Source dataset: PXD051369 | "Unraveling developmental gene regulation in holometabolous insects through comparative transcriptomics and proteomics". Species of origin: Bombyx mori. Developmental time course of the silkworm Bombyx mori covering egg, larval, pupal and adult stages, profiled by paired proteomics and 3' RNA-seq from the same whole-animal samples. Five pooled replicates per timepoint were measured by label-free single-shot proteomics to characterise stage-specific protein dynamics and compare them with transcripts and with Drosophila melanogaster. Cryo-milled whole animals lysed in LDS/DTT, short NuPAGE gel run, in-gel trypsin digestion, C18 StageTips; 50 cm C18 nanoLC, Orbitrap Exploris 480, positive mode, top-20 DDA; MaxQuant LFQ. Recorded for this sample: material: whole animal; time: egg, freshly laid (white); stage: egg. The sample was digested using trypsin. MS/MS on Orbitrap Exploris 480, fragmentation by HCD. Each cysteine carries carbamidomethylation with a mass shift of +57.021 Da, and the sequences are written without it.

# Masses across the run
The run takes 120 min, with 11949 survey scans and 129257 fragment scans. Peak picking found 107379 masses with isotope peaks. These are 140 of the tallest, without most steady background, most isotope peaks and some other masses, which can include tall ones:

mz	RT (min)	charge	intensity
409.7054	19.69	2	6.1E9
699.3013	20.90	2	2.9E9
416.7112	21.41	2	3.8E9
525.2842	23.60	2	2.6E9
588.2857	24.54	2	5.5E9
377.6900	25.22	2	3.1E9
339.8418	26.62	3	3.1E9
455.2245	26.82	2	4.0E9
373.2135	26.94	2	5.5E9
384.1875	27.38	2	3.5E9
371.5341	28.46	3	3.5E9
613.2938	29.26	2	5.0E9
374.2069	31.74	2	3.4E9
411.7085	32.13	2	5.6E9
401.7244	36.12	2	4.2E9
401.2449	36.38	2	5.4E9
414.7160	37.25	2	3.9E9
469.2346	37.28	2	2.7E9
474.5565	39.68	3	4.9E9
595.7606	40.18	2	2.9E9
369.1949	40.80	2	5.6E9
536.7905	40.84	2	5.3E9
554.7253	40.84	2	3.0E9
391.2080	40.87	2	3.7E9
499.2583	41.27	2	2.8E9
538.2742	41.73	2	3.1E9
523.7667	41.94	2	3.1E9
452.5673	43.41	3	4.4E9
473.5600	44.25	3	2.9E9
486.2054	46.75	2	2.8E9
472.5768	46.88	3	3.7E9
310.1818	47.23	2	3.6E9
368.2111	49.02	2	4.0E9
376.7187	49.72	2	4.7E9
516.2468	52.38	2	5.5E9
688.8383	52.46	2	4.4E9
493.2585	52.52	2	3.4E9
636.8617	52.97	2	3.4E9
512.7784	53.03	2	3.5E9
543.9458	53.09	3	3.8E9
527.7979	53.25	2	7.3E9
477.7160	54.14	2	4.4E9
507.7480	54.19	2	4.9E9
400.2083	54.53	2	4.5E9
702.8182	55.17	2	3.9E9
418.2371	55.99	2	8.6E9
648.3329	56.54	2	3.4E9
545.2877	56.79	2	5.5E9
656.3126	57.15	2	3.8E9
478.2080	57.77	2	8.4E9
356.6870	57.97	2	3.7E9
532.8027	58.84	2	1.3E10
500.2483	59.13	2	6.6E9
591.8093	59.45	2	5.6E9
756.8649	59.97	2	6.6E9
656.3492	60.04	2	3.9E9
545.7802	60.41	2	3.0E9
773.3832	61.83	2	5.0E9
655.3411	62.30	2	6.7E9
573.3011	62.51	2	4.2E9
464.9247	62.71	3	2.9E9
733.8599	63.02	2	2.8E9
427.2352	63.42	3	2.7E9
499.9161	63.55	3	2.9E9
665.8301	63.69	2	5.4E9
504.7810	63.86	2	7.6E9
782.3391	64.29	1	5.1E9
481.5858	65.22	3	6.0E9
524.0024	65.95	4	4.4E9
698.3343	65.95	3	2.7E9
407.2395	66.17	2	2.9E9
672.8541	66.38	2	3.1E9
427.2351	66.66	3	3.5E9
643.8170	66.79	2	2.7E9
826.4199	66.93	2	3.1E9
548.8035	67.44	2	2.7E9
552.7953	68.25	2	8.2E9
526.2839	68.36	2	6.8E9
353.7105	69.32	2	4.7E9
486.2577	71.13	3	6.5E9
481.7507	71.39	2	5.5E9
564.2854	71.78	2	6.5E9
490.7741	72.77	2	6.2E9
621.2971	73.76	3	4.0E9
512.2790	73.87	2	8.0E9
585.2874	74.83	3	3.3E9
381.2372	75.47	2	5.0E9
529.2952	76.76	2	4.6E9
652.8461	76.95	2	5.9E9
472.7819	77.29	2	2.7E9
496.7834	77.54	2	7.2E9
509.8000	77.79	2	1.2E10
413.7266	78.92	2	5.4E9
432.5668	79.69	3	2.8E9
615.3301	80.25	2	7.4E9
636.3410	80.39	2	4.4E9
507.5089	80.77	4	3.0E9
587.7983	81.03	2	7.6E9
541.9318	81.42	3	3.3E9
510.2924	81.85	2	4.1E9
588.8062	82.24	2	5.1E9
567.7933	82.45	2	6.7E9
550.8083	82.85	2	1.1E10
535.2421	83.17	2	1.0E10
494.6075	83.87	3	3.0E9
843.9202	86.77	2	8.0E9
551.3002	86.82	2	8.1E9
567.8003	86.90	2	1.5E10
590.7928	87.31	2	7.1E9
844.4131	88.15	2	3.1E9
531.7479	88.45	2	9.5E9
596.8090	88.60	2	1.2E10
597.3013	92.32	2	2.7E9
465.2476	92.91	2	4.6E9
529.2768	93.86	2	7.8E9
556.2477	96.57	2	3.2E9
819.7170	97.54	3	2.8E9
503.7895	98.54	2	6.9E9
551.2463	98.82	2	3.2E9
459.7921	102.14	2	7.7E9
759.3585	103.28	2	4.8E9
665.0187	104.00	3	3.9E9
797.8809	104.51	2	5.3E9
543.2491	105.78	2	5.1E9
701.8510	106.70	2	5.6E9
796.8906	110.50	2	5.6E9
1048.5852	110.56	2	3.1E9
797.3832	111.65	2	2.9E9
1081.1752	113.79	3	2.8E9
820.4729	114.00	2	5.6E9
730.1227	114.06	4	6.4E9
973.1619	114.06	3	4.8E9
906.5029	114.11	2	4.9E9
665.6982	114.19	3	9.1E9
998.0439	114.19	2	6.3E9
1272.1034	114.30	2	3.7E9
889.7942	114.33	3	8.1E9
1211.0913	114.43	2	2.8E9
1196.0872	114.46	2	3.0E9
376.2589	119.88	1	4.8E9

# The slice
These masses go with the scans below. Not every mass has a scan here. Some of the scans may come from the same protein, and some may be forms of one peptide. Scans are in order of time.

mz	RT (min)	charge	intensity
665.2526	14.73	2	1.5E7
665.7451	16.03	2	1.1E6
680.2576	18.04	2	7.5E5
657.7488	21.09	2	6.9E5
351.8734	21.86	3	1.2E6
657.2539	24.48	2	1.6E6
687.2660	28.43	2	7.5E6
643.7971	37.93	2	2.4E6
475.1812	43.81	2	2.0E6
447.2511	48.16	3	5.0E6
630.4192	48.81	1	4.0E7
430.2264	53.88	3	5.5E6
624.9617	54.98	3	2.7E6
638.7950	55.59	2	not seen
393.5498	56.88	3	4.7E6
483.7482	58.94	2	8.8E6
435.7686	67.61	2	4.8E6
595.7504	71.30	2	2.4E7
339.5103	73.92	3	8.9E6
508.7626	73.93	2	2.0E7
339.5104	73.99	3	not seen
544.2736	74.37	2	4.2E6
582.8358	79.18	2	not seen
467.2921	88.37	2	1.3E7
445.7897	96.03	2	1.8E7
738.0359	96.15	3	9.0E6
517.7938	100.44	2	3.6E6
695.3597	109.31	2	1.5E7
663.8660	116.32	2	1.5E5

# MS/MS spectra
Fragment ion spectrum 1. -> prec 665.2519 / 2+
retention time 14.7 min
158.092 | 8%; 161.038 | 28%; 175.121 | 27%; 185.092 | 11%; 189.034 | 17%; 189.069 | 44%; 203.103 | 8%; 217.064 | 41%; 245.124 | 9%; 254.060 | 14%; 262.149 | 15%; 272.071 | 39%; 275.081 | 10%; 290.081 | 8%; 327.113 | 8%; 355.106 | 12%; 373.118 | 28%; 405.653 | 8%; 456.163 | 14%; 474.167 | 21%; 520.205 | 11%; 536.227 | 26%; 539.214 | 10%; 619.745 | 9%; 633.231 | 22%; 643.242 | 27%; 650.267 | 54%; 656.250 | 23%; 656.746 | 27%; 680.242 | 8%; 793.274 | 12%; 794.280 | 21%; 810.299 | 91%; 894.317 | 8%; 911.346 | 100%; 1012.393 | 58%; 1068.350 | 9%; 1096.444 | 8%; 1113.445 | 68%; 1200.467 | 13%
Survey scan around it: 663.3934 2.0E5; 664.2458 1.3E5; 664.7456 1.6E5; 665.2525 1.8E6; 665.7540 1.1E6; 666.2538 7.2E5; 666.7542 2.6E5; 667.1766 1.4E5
Fragment ions: 158.092 y1-NH3+, 175.121 y1+, 185.092 internal TT-H2O, 189.069 a2+, 203.103 internal TT, 217.064 b2+, 245.124 y2-NH3+, 262.149 y2+, 275.081 internal CN, 405.653 y6++, 520.205 b5+, 536.227 y4+, 633.231 y5-NH3+, 650.267 y5+, 656.250 precursor-H2O++, 656.746 precursor-NH3++, 680.242 b6+, 793.274 y6-NH3+, 794.280 b7+, 810.299 y6+, 894.317 y7-NH3+, 911.346 y7+, 1012.393 y8+, 1068.350 b9+, 1113.445 y9+
Possible peptides:
1) M[+15.9949]S[-18.0106]TTTCNCNSR (good, 90%)
From: Low molecular mass lipoprotein PBMHPC-23 (P09338)

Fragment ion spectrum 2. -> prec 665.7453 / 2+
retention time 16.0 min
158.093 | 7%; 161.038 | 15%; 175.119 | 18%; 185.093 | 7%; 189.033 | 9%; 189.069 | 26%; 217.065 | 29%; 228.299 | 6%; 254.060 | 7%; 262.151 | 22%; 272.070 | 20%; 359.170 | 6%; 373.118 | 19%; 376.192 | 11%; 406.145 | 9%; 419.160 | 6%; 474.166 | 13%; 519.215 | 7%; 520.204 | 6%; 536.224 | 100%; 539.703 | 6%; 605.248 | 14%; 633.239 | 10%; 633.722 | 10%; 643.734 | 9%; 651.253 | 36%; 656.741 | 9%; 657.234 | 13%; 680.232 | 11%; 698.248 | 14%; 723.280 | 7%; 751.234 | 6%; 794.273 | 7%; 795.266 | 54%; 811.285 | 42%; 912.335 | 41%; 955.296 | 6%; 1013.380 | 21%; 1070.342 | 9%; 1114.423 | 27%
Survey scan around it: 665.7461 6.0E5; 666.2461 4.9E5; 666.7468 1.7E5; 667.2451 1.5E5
Compared with scan 1, the neutral mass is about 0.99 Da heavier. Shared peaks include that scan's y1+, y2+ and y4+. Moved by the same mass: scan 1's b7+ to 795.266.
Fragment ions: 158.093 y1-NH3+, 175.119 y1+, 217.065 b2-H2O+, 262.151 y2+, 359.170 y3-NH3+, 376.192 y3+, 419.160 b4-H2O+, 520.204 b5-H2O+, 536.224 y4+, 539.703 y9-H2O++, 633.239 y5+, 656.741 precursor-H2O++, 657.234 precursor-NH3++, 680.232 b6-H2O+, 698.248 b6+, 795.266 b7+, 955.296 b8+
Possible peptides:
1) M[+15.9949]STTTCN[-17.0265]CNSR (good, 85%)
2) anything else (speculative, 15%)
From: Low molecular mass lipoprotein PBMHPC-23 (P09338)

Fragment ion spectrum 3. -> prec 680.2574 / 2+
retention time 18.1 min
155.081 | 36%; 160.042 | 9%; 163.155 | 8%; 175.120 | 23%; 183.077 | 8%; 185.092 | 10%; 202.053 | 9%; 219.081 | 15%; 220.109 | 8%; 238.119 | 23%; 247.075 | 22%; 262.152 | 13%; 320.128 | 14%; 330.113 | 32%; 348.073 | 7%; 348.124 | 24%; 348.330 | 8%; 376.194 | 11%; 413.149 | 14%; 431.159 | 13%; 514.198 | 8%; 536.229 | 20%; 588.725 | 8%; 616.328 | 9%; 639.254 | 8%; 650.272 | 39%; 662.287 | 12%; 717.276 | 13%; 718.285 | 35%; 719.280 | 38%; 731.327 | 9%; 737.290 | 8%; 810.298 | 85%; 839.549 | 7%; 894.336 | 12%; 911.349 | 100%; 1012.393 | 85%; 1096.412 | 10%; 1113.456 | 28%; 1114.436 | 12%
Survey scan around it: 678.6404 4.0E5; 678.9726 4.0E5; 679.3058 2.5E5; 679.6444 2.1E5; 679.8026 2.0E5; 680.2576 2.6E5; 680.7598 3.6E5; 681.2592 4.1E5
Relative to scan 2, this peptide measures about 29.02 Da heavier. The peaks in common include that scan's y1+, y2+, y3+ and y4+.
Fragment ions: 160.042 b1+, 175.120 y1+, 219.081 a2+, 247.075 b2+, 262.152 y2+, 320.128 a3+, 330.113 b3-H2O+, 348.124 b3+, 376.194 y3+, 431.159 b4-H2O+, 536.229 y4+, 650.272 y5+, 810.298 y6+, 894.336 y7-NH3+, 911.349 y7+, 1012.393 y8+, 1096.412 y9-NH3+, 1113.456 y9+
Possible peptides:
1) [+27.9949]-MSTTTCNCNSR (good, 85%)
2) anything else (speculative, 15%)
From: Low molecular mass lipoprotein PBMHPC-23 (P09338)

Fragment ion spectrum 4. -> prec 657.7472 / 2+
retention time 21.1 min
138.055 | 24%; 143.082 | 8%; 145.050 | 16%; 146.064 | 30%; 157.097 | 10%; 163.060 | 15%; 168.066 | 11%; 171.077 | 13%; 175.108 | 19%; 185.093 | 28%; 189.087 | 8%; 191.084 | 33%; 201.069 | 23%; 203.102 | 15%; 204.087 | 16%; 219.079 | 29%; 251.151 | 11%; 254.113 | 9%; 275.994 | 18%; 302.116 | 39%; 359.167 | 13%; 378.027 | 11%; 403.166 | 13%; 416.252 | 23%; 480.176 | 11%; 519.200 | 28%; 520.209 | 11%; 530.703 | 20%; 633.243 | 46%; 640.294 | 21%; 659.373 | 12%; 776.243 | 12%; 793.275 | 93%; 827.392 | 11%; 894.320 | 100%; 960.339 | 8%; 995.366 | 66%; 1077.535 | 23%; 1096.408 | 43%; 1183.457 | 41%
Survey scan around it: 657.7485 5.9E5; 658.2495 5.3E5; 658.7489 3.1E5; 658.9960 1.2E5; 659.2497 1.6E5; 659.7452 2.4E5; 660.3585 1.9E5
Fragment ions: 171.077 internal ST-H2O, 175.108 internal TT-CO, 185.093 internal TT-H2O, 189.087 internal ST, 191.084 a2+, 201.069 b2-H2O+, 203.102 internal TT, 219.079 b2+, 302.116 b3-H2O+, 359.167 y3+, 403.166 b4-H2O+, 519.200 y4+, 633.243 y5+, 776.243 y6-NH3+, 793.275 y6+, 894.320 y7+, 995.366 y8+, 1096.408 y9+, 1183.457 y10+
Possible peptides:
1) MSTTTCNCN[-17.0265]SR (fair, 70%)
2) anything else (speculative, 30%)
From: Low molecular mass lipoprotein PBMHPC-23 (P09338), if the peptide is right

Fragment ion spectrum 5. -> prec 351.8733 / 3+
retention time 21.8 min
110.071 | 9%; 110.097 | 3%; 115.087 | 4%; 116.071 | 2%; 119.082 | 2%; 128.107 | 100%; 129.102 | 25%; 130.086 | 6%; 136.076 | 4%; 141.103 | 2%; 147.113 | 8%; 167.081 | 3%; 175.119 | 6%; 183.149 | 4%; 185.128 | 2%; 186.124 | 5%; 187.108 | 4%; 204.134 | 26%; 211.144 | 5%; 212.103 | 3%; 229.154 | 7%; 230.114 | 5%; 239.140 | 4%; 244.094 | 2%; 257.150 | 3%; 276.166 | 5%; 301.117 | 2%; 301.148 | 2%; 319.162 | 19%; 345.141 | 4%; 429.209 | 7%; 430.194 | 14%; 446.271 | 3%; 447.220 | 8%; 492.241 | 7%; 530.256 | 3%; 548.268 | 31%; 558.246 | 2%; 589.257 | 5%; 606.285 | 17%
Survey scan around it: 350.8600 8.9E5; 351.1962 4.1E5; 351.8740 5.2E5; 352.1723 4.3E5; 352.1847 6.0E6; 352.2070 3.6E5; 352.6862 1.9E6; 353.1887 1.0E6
Fragment ions: 110.071 immonium H, 129.102 y1-H2O+, 130.086 y1-NH3+, 147.113 y1+, 186.124 b2+, 187.108 y2-NH3+, 204.134 y2+
Possible peptides:
1) GKELVHSVGK (good, 90%)
From: Reactive oxygen species modulator 1 (A0A8R2AJD3)

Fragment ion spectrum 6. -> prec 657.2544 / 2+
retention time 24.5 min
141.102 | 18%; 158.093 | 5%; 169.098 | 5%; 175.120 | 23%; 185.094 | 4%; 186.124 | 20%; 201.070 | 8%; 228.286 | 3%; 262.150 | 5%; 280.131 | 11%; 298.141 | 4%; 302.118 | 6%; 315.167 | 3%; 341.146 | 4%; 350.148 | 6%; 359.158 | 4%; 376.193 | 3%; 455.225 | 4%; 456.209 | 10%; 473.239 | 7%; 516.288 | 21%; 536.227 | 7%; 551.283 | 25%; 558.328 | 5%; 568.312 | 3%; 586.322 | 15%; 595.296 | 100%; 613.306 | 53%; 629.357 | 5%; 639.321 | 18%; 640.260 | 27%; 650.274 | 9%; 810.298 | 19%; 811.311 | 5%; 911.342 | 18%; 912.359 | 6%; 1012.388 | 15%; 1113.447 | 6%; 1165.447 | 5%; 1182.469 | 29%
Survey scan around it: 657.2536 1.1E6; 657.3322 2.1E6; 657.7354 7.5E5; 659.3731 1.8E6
Compared with scan 1, the neutral mass is about 15.99 Da lighter. The peaks in common include scan 1's y1+, y2+, y4+, y5+, y6+, y7+, y8+ and y9+. Shifted by that mass: that scan's b2+ to 201.070.
Fragment ions: 158.093 y1-NH3+, 175.120 y1+, 201.070 b2+, 262.150 y2+, 302.118 b3+, 376.193 y3+, 536.227 y4+, 650.274 y5+, 810.298 y6+, 911.342 y7+, 1012.388 y8+, 1113.447 y9+, 1165.447 y10-NH3+, 1182.469 y10+
Possible peptides:
1) MS[-18.0106]TTTCNCNSR (good, 90%)
From: Low molecular mass lipoprotein PBMHPC-23 (P09338)

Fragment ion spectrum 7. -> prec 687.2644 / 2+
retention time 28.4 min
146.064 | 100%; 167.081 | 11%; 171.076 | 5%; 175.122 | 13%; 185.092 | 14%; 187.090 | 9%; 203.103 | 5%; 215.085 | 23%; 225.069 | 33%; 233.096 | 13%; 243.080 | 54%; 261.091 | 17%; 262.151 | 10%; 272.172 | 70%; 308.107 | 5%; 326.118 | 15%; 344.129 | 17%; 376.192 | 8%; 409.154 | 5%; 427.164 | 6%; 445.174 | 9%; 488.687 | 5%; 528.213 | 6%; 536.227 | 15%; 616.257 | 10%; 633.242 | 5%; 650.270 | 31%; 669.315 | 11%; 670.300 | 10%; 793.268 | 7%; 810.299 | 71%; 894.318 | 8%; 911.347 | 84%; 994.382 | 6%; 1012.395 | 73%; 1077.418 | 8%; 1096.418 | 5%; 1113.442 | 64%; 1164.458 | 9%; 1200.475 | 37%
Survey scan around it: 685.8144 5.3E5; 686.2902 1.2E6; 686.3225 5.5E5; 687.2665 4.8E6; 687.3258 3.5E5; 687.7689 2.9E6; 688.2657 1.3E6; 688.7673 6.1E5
Compared with scan 3, the neutral mass is about 14.01 Da heavier. Shared peaks include scan 3's y2+, y3+, y4+, y5+, y6+, y7+, y8+ and y9+. Moved by the same mass: that scan's b2+ to 261.091.
Fragment ions: 146.064 a1+, 175.122 y1+, 185.092 internal TT-H2O, 203.103 internal TT, 233.096 a2+, 243.080 b2-H2O+, 261.091 b2+, 262.151 y2+, 344.129 b3-H2O+, 376.192 y3+, 445.174 b4-H2O+, 536.227 y4+, 633.242 y5-NH3+, 650.270 y5+, 793.268 y6-NH3+, 810.299 y6+, 894.318 y7-NH3+, 911.347 y7+, 994.382 y8-H2O+, 1012.395 y8+, 1096.418 y9-NH3+, 1113.442 y9+, 1200.475 y10+
Possible peptides:
1) [+42.0106]-MSTTTCNCNSR (good, 90%)
From: Low molecular mass lipoprotein PBMHPC-23 (P09338)

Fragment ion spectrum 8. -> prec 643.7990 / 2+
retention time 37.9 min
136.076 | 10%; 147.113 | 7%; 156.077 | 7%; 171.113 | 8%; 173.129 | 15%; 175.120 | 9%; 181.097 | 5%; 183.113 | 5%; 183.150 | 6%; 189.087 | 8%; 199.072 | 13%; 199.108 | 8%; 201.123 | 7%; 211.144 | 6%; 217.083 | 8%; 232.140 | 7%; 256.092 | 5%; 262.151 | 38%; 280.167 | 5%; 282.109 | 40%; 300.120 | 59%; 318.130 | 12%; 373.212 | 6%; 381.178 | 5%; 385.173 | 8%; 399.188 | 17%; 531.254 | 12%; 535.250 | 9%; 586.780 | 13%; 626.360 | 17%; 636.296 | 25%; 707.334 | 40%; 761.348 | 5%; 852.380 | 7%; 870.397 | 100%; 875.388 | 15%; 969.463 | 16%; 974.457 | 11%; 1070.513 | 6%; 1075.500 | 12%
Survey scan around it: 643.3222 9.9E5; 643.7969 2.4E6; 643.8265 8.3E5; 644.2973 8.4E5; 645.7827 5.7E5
Fragment ions: 136.076 immonium Y, 173.129 internal TV-CO, 175.120 y1+, 183.113 internal TV-H2O, 189.087 a2+, 199.072 b2-H2O+, 201.123 internal TV, 217.083 b2+, 262.151 y2+, 300.120 b3-H2O+, 318.130 b3+, 399.188 b4-H2O+, 535.250 y5+, 636.296 y6+, 707.334 y7+, 852.380 y8-H2O+, 870.397 y8+, 969.463 y9+, 1070.513 y10+
Possible peptides:
1) DTTVYATSADSR (firm, 99%)
From: Mitochondrial-processing peptidase subunit alpha (A0A8R1WLH5)

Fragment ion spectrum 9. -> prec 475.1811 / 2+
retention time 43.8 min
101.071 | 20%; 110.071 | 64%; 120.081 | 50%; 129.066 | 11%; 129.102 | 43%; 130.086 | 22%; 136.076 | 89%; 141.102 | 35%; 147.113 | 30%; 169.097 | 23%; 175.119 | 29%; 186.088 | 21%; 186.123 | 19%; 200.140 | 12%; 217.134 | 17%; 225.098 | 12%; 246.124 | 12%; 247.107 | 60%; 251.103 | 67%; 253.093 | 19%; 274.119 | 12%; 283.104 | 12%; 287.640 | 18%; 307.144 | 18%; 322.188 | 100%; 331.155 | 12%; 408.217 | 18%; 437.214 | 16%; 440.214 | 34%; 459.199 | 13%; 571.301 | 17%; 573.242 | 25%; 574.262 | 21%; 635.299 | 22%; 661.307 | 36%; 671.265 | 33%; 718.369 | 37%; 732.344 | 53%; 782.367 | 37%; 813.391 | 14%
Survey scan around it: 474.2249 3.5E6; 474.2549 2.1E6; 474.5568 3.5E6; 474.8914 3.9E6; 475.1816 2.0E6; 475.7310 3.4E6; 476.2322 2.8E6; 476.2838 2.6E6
Fragment ions: 120.081 immonium F, 129.102 y1-H2O+, 130.086 y1-NH3+, 136.076 immonium Y, 147.113 y1+, 251.103 a2+, 307.144 y2+, 671.265 y5+
Possible peptides:
1) DYGCFCK (tentative, 45%)
2) anything else (tentative, 55%)
From: Phosphomevalonate kinase (692835, A0A8R2GBA3), if the peptide is right

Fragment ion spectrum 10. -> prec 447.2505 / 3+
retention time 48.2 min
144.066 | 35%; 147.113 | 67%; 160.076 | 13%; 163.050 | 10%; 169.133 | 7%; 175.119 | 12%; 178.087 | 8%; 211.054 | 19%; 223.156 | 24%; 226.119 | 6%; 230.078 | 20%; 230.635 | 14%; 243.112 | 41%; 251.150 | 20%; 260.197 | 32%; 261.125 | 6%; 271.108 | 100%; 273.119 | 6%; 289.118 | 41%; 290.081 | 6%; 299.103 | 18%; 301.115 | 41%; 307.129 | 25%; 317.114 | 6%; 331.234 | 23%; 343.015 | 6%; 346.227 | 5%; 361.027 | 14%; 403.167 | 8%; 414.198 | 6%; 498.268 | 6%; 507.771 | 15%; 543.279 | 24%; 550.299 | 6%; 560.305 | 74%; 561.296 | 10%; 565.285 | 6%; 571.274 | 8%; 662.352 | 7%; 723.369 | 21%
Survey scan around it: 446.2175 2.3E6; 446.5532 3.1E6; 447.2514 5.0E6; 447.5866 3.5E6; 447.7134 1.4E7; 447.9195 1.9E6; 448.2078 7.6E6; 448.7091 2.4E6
Fragment ions: 147.113 y1+, 223.156 a2+, 251.150 b2+, 260.197 y2+, 346.227 b3-H2O+, 550.299 b5+, 662.352 y5+
Possible peptides:
1) HILADKCEIIK (firm, 99%)
From: Phosphomevalonate kinase (692835, A0A8R2GBA3)

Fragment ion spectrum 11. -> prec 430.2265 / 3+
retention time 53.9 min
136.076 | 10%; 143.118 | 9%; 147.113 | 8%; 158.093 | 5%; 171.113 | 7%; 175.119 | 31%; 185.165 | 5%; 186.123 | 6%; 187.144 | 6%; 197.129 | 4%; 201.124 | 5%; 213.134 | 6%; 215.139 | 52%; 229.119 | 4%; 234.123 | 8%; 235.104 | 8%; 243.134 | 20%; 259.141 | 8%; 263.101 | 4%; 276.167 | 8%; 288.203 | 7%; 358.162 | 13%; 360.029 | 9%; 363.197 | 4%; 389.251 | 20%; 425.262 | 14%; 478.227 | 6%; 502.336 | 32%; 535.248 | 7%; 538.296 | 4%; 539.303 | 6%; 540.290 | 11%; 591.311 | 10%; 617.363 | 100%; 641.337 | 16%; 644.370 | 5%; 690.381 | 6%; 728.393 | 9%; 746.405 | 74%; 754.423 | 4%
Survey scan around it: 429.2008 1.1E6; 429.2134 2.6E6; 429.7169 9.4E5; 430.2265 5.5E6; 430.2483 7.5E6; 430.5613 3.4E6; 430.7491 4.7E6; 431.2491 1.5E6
Fragment ions: 158.093 y1-NH3+, 175.119 y1+, 213.134 y3++, 288.203 y2+, 425.262 y3+, 535.248 b5+, 540.290 y4+, 641.337 y5+, 754.423 y6+
Possible peptides:
1) SGKDFLTDHLR (firm, 99%)
From: Phosphomevalonate kinase (692835, A0A8R2GBA3)

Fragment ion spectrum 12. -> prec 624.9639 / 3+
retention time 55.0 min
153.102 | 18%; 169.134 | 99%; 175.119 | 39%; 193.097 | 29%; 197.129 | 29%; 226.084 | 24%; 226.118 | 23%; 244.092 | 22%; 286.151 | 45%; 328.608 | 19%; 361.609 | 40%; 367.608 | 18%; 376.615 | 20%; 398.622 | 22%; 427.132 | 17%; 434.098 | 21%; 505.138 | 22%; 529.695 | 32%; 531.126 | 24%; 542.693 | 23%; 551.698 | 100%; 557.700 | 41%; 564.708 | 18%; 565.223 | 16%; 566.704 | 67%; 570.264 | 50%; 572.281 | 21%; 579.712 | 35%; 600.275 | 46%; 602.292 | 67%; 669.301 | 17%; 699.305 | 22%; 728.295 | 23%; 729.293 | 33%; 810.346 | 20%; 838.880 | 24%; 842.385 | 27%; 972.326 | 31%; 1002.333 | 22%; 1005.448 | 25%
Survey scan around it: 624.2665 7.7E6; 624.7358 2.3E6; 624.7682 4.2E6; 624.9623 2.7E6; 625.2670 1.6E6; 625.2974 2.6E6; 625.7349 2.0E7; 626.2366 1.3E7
Fragment ions: 169.134 a2+, 197.129 b2+, 810.346 y7+, 838.880 y15++
Possible peptides:
1) PVPGAVYHNQGPSCFDK (tentative, 60%)
2) anything else (tentative, 40%)
From: Reactive oxygen species modulator 1 (A0A8R2AJD3), if the peptide is right

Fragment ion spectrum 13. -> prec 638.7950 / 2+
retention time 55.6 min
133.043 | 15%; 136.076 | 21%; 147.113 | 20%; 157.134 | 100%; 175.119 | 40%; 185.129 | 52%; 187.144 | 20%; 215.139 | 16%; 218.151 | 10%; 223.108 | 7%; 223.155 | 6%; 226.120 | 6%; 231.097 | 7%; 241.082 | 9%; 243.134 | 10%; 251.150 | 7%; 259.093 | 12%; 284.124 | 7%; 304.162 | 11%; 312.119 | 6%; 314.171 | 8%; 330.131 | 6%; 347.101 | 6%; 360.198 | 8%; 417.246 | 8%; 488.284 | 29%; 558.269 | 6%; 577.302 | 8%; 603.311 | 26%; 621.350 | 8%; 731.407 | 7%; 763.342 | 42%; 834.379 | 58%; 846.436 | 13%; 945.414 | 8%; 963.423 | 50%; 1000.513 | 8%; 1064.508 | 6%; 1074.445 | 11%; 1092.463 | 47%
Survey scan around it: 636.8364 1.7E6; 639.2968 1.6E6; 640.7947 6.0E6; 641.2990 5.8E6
Fragment ions: 133.043 immonium C(cam), 157.134 a2+, 175.119 y1+, 185.129 b2+, 215.139 internal LE-CO, 231.097 internal EE-CO, 241.082 internal EE-H2O, 243.134 internal LE, 259.093 internal EE, 304.162 y2+, 312.119 internal EEA-H2O, 314.171 b3+, 330.131 internal EEA, 347.101 internal ACD, 417.246 y3+, 488.284 y4+, 603.311 y5+, 763.342 y6+, 834.379 y7+, 945.414 y8-H2O+, 963.423 y8+, 1074.445 y9-H2O+, 1092.463 y9+
Possible peptides:
1) ALEEACDALER (firm, 99%)
From: Epidermal growth factor receptor substrate 15-like 1 (A0A8R2R4L5)

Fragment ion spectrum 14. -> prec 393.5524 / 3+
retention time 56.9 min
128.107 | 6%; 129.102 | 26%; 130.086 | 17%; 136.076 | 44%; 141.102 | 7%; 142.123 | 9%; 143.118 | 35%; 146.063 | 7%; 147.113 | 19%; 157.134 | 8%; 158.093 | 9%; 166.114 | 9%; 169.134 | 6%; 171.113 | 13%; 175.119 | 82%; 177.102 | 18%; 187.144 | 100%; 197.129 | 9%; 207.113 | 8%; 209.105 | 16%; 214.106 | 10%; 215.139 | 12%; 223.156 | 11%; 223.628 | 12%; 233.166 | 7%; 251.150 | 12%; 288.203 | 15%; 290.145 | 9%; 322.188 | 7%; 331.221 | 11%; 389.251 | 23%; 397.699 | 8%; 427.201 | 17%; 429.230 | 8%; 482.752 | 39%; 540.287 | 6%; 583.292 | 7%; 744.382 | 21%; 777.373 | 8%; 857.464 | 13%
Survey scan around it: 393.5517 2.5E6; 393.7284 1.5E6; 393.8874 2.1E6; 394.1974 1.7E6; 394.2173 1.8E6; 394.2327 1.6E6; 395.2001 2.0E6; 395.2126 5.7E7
Fragment ions: 157.134 a2+, 158.093 y1-NH3+, 175.119 y1+, 214.106 y3++, 290.145 y2+, 322.188 b3+, 427.201 y3+, 429.230 y7++, 540.287 y4+, 744.382 y6+, 857.464 y7+
Possible peptides:
1) IAHLGFLHDR (firm, 99%)
From: Gamma-tubulin complex component (A0A8R1WLM3)

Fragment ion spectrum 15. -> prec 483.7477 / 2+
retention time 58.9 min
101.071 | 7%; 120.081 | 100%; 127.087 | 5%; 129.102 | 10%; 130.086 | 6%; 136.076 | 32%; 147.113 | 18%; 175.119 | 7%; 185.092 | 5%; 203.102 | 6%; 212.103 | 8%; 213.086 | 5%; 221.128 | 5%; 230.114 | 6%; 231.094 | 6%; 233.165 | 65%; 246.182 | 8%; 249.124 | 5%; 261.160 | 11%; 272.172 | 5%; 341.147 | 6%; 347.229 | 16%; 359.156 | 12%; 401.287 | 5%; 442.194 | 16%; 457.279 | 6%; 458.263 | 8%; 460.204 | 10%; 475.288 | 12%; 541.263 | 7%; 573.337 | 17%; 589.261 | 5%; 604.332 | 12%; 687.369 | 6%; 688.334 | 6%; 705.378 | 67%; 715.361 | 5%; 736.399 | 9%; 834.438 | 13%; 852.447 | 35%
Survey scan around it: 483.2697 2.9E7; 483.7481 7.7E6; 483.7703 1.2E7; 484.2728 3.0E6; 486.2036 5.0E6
Fragment ions: 136.076 immonium Y, 175.119 y1+, 203.102 a2+, 213.086 b2-H2O+, 231.094 b2+, 401.287 y3+, 573.337 y5+, 736.399 y6+
Possible peptides:
1) ETYGDIIR (good, 90%)
From: Phosphomevalonate kinase (692835, A0A8R2GBA3)

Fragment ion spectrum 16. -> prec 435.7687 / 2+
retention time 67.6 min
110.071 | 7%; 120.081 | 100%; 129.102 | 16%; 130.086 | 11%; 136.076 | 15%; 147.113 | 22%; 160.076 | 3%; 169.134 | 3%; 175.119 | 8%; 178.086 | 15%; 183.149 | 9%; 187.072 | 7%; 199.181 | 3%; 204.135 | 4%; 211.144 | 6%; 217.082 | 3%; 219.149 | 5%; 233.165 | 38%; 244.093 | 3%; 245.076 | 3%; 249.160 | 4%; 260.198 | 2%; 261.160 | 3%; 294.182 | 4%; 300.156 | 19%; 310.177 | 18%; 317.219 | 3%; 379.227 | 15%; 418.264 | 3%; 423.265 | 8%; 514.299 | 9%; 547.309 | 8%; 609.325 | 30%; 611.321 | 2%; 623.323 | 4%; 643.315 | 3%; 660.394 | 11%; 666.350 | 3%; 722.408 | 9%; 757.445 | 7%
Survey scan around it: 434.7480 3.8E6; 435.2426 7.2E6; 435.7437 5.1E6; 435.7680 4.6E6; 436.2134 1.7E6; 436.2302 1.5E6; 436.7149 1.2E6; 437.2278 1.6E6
Fragment ions: 129.102 y1-H2O+, 130.086 y1-NH3+, 147.113 y1+, 183.149 a2+, 204.135 y2+, 211.144 b2+, 317.219 y3+, 379.227 y7++, 418.264 y4+, 547.309 y5+, 660.394 y6+, 757.445 y7+
Possible peptides:
1) LPLETLGK (firm, 99%)
From: Epidermal growth factor receptor substrate 15-like 1 (A0A8R2R4L5)

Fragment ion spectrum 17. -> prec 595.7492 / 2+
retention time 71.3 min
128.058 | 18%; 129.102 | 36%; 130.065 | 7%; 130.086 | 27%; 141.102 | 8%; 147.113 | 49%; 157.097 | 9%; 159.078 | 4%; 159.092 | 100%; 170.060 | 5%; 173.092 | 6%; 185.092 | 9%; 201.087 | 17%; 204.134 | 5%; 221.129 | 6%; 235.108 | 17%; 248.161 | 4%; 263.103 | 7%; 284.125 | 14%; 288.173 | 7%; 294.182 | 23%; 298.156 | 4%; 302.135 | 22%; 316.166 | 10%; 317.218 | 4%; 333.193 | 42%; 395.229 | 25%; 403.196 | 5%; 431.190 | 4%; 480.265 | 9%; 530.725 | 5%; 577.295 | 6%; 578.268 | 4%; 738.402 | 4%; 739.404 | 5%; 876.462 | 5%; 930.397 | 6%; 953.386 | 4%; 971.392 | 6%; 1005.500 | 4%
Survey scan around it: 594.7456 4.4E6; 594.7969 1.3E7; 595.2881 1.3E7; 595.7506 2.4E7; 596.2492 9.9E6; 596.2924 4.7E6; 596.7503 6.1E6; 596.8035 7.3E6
Fragment ions: none made
Possible peptides: unknown

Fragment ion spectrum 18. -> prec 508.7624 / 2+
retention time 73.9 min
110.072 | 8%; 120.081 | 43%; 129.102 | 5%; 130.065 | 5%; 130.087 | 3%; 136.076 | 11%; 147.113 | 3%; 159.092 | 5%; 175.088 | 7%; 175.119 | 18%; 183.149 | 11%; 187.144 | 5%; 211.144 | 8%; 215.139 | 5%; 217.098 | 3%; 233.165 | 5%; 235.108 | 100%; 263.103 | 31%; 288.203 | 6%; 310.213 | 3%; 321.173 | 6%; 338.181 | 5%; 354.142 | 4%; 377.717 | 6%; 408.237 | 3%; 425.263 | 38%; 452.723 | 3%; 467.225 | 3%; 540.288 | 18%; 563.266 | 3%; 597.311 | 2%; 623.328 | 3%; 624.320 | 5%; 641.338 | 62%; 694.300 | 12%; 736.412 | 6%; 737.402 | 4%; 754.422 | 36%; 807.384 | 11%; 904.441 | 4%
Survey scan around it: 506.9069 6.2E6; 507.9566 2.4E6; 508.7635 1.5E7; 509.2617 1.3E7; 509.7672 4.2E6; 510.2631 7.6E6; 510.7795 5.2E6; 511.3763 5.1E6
Relative to scan 11, this peptide measures about 272.15 Da lighter. The peaks in common include that scan's y1+, y2+, y3+, y4+, y5+ and y6+. Moved by the same mass: scan 11's b5+ to 263.103 (b2+ here).
Fragment ions: 110.072 immonium H, 120.081 immonium F, 175.119 y1+, 187.144 internal LT-CO, 215.139 internal LT, 235.108 a2+, 263.103 b2+, 288.203 y2+, 321.173 y5++, 354.142 internal TDH, 377.717 y6++, 408.237 y3-NH3+, 425.263 y3+, 467.225 internal LTDH, 540.288 y4+, 623.328 y5-H2O+, 641.338 y5+, 736.412 y6-H2O+, 737.402 y6-NH3+, 754.422 y6+
Possible peptides:
1) DFLTDHLR (firm, 99%)
From: Phosphomevalonate kinase (692835, A0A8R2GBA3)

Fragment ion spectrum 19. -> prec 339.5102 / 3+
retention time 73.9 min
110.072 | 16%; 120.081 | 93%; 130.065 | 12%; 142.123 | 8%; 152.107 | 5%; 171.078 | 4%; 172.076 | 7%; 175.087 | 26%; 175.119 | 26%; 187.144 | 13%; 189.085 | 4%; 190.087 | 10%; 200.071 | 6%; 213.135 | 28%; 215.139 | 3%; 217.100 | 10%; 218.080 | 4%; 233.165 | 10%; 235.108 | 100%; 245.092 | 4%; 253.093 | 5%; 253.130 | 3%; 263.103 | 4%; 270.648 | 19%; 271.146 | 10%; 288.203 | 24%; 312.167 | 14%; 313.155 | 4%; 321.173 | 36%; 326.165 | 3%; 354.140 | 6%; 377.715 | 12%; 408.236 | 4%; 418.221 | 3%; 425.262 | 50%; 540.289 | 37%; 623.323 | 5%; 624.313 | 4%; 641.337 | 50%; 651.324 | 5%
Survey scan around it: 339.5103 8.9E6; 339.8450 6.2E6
The same neutral mass as scan 18, at another charge and at about the same time. The peaks in common include that scan's b2+, y1+, y2+, y3+, y4+, y5+, y5++ and y6++.
Fragment ions: 110.072 immonium H, 120.081 immonium F, 175.119 y1+, 187.144 internal LT-CO, 213.135 y3++, 215.139 internal LT, 235.108 a2+, 245.092 b2-H2O+, 253.093 internal DH, 263.103 b2+, 270.648 y4++, 288.203 y2+, 312.167 y5-H2O++, 321.173 y5++, 354.140 internal TDH, 377.715 y6++, 408.236 y3-NH3+, 425.262 y3+, 540.289 y4+, 623.323 y5-H2O+, 624.313 y5-NH3+, 641.337 y5+
Possible peptides:
1) DFLTDHLR (firm, 99%)
From: Phosphomevalonate kinase (692835, A0A8R2GBA3)

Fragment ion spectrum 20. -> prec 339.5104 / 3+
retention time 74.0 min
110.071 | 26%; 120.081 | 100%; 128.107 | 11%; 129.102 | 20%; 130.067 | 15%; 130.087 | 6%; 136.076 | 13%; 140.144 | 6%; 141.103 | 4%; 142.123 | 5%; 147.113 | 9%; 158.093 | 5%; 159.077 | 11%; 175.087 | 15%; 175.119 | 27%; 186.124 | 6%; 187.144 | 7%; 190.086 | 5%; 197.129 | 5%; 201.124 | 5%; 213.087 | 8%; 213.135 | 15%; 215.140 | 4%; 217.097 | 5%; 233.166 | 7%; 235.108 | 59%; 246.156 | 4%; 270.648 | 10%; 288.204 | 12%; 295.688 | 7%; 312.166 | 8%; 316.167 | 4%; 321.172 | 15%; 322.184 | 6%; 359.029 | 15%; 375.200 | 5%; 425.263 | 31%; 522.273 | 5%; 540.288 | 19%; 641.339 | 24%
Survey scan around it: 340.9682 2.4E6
Same precursor as scan 19 and at about the same time. Shared peaks include that scan's y1+, y2+, y3+, y3++, y4+, y4++, y5+ and y5++.
Fragment ions: 110.071 immonium H, 120.081 immonium F, 158.093 y1-NH3+, 175.119 y1+, 187.144 internal LT-CO, 197.129 internal LT-H2O, 213.135 y3++, 215.140 internal LT, 235.108 a2+, 270.648 y4++, 288.204 y2+, 312.166 y5-H2O++, 321.172 y5++, 425.263 y3+, 522.273 y4-H2O+, 540.288 y4+, 641.339 y5+
Possible peptides:
1) DFLTDHLR (firm, 99%)
From: Phosphomevalonate kinase (692835, A0A8R2GBA3)

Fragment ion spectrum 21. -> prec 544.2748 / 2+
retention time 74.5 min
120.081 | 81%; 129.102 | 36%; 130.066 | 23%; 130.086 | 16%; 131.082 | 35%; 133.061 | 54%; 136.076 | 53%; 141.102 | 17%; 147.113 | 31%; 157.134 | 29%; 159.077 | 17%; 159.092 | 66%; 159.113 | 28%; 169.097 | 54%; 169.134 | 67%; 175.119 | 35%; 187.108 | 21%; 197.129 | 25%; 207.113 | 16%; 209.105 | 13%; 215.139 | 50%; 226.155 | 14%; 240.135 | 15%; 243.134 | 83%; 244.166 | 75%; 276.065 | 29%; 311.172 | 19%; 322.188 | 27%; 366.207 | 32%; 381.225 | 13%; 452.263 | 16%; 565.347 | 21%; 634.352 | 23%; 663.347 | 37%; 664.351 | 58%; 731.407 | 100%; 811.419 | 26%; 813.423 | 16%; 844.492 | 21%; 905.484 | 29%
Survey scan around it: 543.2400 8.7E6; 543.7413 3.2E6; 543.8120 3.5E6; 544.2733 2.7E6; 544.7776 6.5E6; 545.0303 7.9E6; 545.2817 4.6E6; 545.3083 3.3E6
Fragment ions: none made
Possible peptides: unknown

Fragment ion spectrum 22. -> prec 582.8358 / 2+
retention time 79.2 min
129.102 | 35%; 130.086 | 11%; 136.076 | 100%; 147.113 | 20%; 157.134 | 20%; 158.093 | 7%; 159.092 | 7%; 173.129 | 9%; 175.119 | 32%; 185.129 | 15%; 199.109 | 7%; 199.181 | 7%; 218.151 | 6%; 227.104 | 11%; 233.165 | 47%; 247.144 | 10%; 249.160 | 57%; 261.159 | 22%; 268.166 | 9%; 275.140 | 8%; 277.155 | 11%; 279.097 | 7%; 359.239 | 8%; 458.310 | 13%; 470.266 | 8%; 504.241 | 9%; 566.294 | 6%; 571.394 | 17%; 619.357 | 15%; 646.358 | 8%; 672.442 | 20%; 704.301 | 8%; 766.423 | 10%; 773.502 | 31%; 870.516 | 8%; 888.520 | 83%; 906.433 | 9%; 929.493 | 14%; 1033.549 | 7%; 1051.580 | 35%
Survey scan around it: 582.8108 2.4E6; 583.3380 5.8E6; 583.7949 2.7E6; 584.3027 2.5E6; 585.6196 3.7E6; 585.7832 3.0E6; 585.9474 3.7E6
Fragment ions: 136.076 immonium Y, 157.134 internal IA-CO, 158.093 y1-NH3+, 175.119 y1+, 185.129 internal IA, 249.160 a2+, 277.155 b2+, 279.097 internal YD, 359.239 y3+, 458.310 y4+, 571.394 y5+, 672.442 y6+, 870.516 y8-H2O+, 888.520 y8+, 1051.580 y9+
Possible peptides:
1) IYDTTLVIAR (firm, 99%)
From: Mitochondrial-processing peptidase subunit alpha (A0A8R1WLH5)

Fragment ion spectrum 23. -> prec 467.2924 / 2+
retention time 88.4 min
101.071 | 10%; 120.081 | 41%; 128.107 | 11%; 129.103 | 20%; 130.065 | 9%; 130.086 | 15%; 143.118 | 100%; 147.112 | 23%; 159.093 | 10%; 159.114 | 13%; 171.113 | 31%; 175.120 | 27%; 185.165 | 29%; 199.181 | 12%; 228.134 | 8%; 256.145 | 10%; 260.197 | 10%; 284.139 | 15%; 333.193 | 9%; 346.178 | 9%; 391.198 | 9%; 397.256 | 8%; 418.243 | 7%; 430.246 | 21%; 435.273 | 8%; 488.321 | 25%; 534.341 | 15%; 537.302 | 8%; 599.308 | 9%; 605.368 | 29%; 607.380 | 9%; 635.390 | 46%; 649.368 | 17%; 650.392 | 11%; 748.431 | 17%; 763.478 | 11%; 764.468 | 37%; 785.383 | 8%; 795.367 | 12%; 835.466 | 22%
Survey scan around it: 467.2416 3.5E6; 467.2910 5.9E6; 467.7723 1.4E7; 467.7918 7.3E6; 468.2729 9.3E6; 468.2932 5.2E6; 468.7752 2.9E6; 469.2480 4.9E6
Fragment ions: 129.103 y1-H2O+, 130.086 y1-NH3+, 143.118 a2+, 147.112 y1+, 171.113 b2+, 260.197 y2+, 391.198 internal LNY, 537.302 y4+, 650.392 y5+, 763.478 y6+
Possible peptides:
1) GIILNYLK (firm, 99%)
From: Mitochondrial-processing peptidase subunit alpha (A0A8R1WLH5)

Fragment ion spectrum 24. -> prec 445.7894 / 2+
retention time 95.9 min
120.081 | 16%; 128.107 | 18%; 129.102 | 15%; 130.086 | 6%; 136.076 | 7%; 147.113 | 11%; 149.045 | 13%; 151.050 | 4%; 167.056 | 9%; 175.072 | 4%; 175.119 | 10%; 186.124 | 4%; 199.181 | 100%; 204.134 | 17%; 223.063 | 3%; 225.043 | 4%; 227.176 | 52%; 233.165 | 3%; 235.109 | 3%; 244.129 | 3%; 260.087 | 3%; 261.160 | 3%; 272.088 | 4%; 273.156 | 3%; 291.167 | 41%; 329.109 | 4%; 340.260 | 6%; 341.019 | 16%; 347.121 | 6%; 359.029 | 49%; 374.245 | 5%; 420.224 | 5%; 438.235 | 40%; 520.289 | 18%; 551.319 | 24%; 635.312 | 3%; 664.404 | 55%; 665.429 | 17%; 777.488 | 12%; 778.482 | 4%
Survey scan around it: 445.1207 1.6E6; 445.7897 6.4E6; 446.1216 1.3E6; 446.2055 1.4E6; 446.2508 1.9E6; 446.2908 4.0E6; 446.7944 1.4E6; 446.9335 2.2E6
Fragment ions: 120.081 immonium F, 129.102 y1-H2O+, 130.086 y1-NH3+, 147.113 y1+, 186.124 y2-H2O+, 199.181 a2+, 204.134 y2+, 227.176 b2+, 233.165 internal LF-CO, 235.109 internal FS, 261.160 internal LF, 273.156 y3-H2O+, 291.167 y3+, 340.260 b3+, 374.245 internal LLF, 420.224 y4-H2O+, 438.235 y4+, 551.319 y5+, 664.404 y6+, 777.488 y7+
Possible peptides:
1) IILLFSGK (firm, 99%)
From: Phosphomevalonate kinase (692835, A0A8R2GBA3)

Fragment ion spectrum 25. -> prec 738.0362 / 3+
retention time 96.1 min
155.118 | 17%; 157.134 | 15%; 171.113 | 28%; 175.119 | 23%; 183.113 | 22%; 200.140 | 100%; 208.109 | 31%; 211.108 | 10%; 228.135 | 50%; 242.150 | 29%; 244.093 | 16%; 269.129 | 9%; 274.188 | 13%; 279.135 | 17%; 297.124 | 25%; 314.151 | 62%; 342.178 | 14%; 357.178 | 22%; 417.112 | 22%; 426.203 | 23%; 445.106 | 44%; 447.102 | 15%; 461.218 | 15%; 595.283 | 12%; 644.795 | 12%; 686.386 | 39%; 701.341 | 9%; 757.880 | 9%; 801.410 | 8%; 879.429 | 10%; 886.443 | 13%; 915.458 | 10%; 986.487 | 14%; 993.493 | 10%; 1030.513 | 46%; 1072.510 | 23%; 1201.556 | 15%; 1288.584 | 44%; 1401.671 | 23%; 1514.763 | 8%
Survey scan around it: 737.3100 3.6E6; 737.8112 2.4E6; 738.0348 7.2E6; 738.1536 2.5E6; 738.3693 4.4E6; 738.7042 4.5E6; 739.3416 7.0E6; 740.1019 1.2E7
Fragment ions: 175.119 y1+, 200.140 a2+, 211.108 b2-NH3+, 228.135 b2+, 244.093 internal NE, 342.178 b3+, 357.178 internal LNE, 595.283 y4+, 644.795 y10++, 701.341 y11++, 757.880 y12++, 879.429 y14++, 886.443 y6+, 1072.510 y8+, 1201.556 y9+, 1288.584 y10+, 1401.671 y11+, 1514.763 y12+
Possible peptides:
1) NLNLNELLSEGEYKEQYR (firm, 99%)
From: Phosphomevalonate kinase (692835, A0A8R2GBA3)

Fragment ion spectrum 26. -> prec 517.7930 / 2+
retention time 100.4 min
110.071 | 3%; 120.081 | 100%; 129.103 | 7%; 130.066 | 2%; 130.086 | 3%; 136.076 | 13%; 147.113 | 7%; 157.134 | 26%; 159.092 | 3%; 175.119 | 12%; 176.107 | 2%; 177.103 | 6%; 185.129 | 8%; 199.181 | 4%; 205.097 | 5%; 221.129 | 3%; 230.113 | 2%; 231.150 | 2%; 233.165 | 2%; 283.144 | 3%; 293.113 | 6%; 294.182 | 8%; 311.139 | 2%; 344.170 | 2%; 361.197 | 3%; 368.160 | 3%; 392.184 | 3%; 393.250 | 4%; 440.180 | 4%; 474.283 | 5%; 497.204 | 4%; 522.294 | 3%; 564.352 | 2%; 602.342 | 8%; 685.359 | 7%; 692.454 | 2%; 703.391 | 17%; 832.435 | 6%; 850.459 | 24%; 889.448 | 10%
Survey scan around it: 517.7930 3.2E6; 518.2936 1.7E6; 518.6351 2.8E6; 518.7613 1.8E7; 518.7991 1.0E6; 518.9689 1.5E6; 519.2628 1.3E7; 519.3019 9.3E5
Fragment ions: 120.081 immonium F, 157.134 a2+, 159.092 immonium W, 175.119 y1+, 185.129 b2+, 230.113 internal TQ, 344.170 y2-NH3+, 361.197 y2+, 474.283 y3+, 602.342 y4+, 703.391 y5+, 850.459 y6+
Possible peptides:
1) ALFTQLWR (firm, 99%)
From: Gamma-tubulin complex component (A0A8R1WLM3)
Probably co-isolated: FGFYEVFK (2+), giving 147.113 y1+, 205.097 b2+, 294.182 y2+, 393.250 y3+, 522.294 y4+, 685.359 y5+, 889.448 y7+

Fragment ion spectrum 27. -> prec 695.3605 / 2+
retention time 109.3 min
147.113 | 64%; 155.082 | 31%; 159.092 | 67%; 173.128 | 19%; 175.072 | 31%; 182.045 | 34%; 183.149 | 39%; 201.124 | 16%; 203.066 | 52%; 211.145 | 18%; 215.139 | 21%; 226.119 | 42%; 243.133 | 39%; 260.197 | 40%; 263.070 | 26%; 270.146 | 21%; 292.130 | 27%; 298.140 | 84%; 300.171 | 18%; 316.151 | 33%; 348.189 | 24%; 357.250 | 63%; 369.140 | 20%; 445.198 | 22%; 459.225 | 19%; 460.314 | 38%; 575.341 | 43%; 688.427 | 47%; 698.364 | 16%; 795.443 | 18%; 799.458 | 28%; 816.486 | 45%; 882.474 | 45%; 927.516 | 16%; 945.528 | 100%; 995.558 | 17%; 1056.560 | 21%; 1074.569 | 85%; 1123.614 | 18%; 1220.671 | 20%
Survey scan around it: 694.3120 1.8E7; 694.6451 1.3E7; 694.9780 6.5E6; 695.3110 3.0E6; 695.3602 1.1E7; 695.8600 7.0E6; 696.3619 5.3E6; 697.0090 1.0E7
Fragment ions: 147.113 y1+, 173.128 internal SL-CO, 175.072 a2+, 201.124 internal SL, 203.066 b2+, 215.139 internal LE-CO, 243.133 internal LE, 260.197 y2+, 298.140 b3-H2O+, 316.151 b3+, 445.198 b4+, 460.314 y4+, 575.341 y5+, 688.427 y6+, 799.458 y7-NH3+, 816.486 y7+, 927.516 y8-H2O+, 945.528 y8+, 1056.560 y9-H2O+, 1074.569 y9+
Possible peptides:
1) DSLEEQLDSILK (firm, 99%)
From: Phosphomevalonate kinase (692835, A0A8R2GBA3)

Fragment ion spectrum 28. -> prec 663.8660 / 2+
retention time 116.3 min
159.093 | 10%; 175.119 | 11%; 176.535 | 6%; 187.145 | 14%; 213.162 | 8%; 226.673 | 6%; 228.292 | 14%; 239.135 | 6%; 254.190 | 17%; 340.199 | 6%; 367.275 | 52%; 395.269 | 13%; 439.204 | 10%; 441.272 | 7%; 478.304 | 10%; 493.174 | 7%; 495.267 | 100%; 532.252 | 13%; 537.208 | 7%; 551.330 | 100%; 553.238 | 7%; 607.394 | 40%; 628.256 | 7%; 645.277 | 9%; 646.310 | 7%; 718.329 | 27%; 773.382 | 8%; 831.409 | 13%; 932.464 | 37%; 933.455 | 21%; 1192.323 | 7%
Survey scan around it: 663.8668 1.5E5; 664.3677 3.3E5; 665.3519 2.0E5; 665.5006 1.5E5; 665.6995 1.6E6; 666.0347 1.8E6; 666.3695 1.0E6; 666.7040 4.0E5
Fragment ions: none made
Possible peptides: no confident match

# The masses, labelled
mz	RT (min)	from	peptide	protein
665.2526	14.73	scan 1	M[+15.9949]S[-18.0106]TTTCNCNSR	Low molecular mass lipoprotein PBMHPC-23 (P09338)
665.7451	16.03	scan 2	M[+15.9949]STTTCN[-17.0265]CNSR	Low molecular mass lipoprotein PBMHPC-23 (P09338)
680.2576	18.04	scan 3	[+27.9949]-MSTTTCNCNSR	Low molecular mass lipoprotein PBMHPC-23 (P09338)
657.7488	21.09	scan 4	MSTTTCNCN[-17.0265]SR (uncertain)	Low molecular mass lipoprotein PBMHPC-23 (P09338), if the peptide is right
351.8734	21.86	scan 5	GKELVHSVGK	Reactive oxygen species modulator 1 (A0A8R2AJD3)
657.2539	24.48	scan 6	MS[-18.0106]TTTCNCNSR	Low molecular mass lipoprotein PBMHPC-23 (P09338)
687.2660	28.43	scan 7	[+42.0106]-MSTTTCNCNSR	Low molecular mass lipoprotein PBMHPC-23 (P09338)
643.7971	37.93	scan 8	DTTVYATSADSR	Mitochondrial-processing peptidase subunit alpha (A0A8R1WLH5)
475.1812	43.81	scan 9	DYGCFCK (only a guess)	Phosphomevalonate kinase (A0A8R2GBA3), if the peptide is right
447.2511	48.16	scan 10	HILADKCEIIK	Phosphomevalonate kinase (A0A8R2GBA3)
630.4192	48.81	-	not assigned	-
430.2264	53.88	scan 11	SGKDFLTDHLR	Phosphomevalonate kinase (A0A8R2GBA3)
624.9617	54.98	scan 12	PVPGAVYHNQGPSCFDK (uncertain)	Reactive oxygen species modulator 1 (A0A8R2AJD3), if the peptide is right
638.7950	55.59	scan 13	ALEEACDALER	Epidermal growth factor receptor substrate 15-like 1 (A0A8R2R4L5)
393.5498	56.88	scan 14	IAHLGFLHDR	Gamma-tubulin complex component (A0A8R1WLM3)
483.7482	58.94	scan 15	ETYGDIIR	Phosphomevalonate kinase (A0A8R2GBA3)
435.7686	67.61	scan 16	LPLETLGK	Epidermal growth factor receptor substrate 15-like 1 (A0A8R2R4L5)
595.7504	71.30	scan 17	not assigned	-
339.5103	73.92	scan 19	DFLTDHLR	Phosphomevalonate kinase (A0A8R2GBA3)
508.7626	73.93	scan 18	DFLTDHLR	Phosphomevalonate kinase (A0A8R2GBA3)
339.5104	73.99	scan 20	DFLTDHLR	Phosphomevalonate kinase (A0A8R2GBA3)
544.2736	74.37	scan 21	not assigned	-
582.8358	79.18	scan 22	IYDTTLVIAR	Mitochondrial-processing peptidase subunit alpha (A0A8R1WLH5)
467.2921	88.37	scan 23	GIILNYLK	Mitochondrial-processing peptidase subunit alpha (A0A8R1WLH5)
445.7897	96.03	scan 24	IILLFSGK	Phosphomevalonate kinase (A0A8R2GBA3)
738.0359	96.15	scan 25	NLNLNELLSEGEYKEQYR	Phosphomevalonate kinase (A0A8R2GBA3)
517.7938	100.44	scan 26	ALFTQLWR	Gamma-tubulin complex component (A0A8R1WLM3)
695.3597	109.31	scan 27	DSLEEQLDSILK	Phosphomevalonate kinase (A0A8R2GBA3)
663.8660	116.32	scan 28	not assigned	-

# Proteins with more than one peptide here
- Scans 8, 22 and 23: 3 peptides of Mitochondrial-processing peptidase subunit alpha (A0A8R1WLH5). These scans cover residues 153-164, 242-249 and 409-418 of its 537 residues.
- Scans 10, 11, 15, 18, 19, 20, 24, 25 and 27: 7 peptides of Phosphomevalonate kinase (692835, A0A8R2GBA3). These scans cover residues 17-24, 27-48, 62-79, 127-134 and 182-193 of its 198 residues. Scan 9 may belong here too.
- Scans 13 and 16: 2 peptides of Epidermal growth factor receptor substrate 15-like 1 (A0A8R2R4L5). These scans cover residues 194-201 and 569-579 of its 972 residues.
- Scans 14 and 26: 2 peptides of Gamma-tubulin complex component (A0A8R1WLM3). These scans cover residues 204-213 and 566-573 of its 826 residues.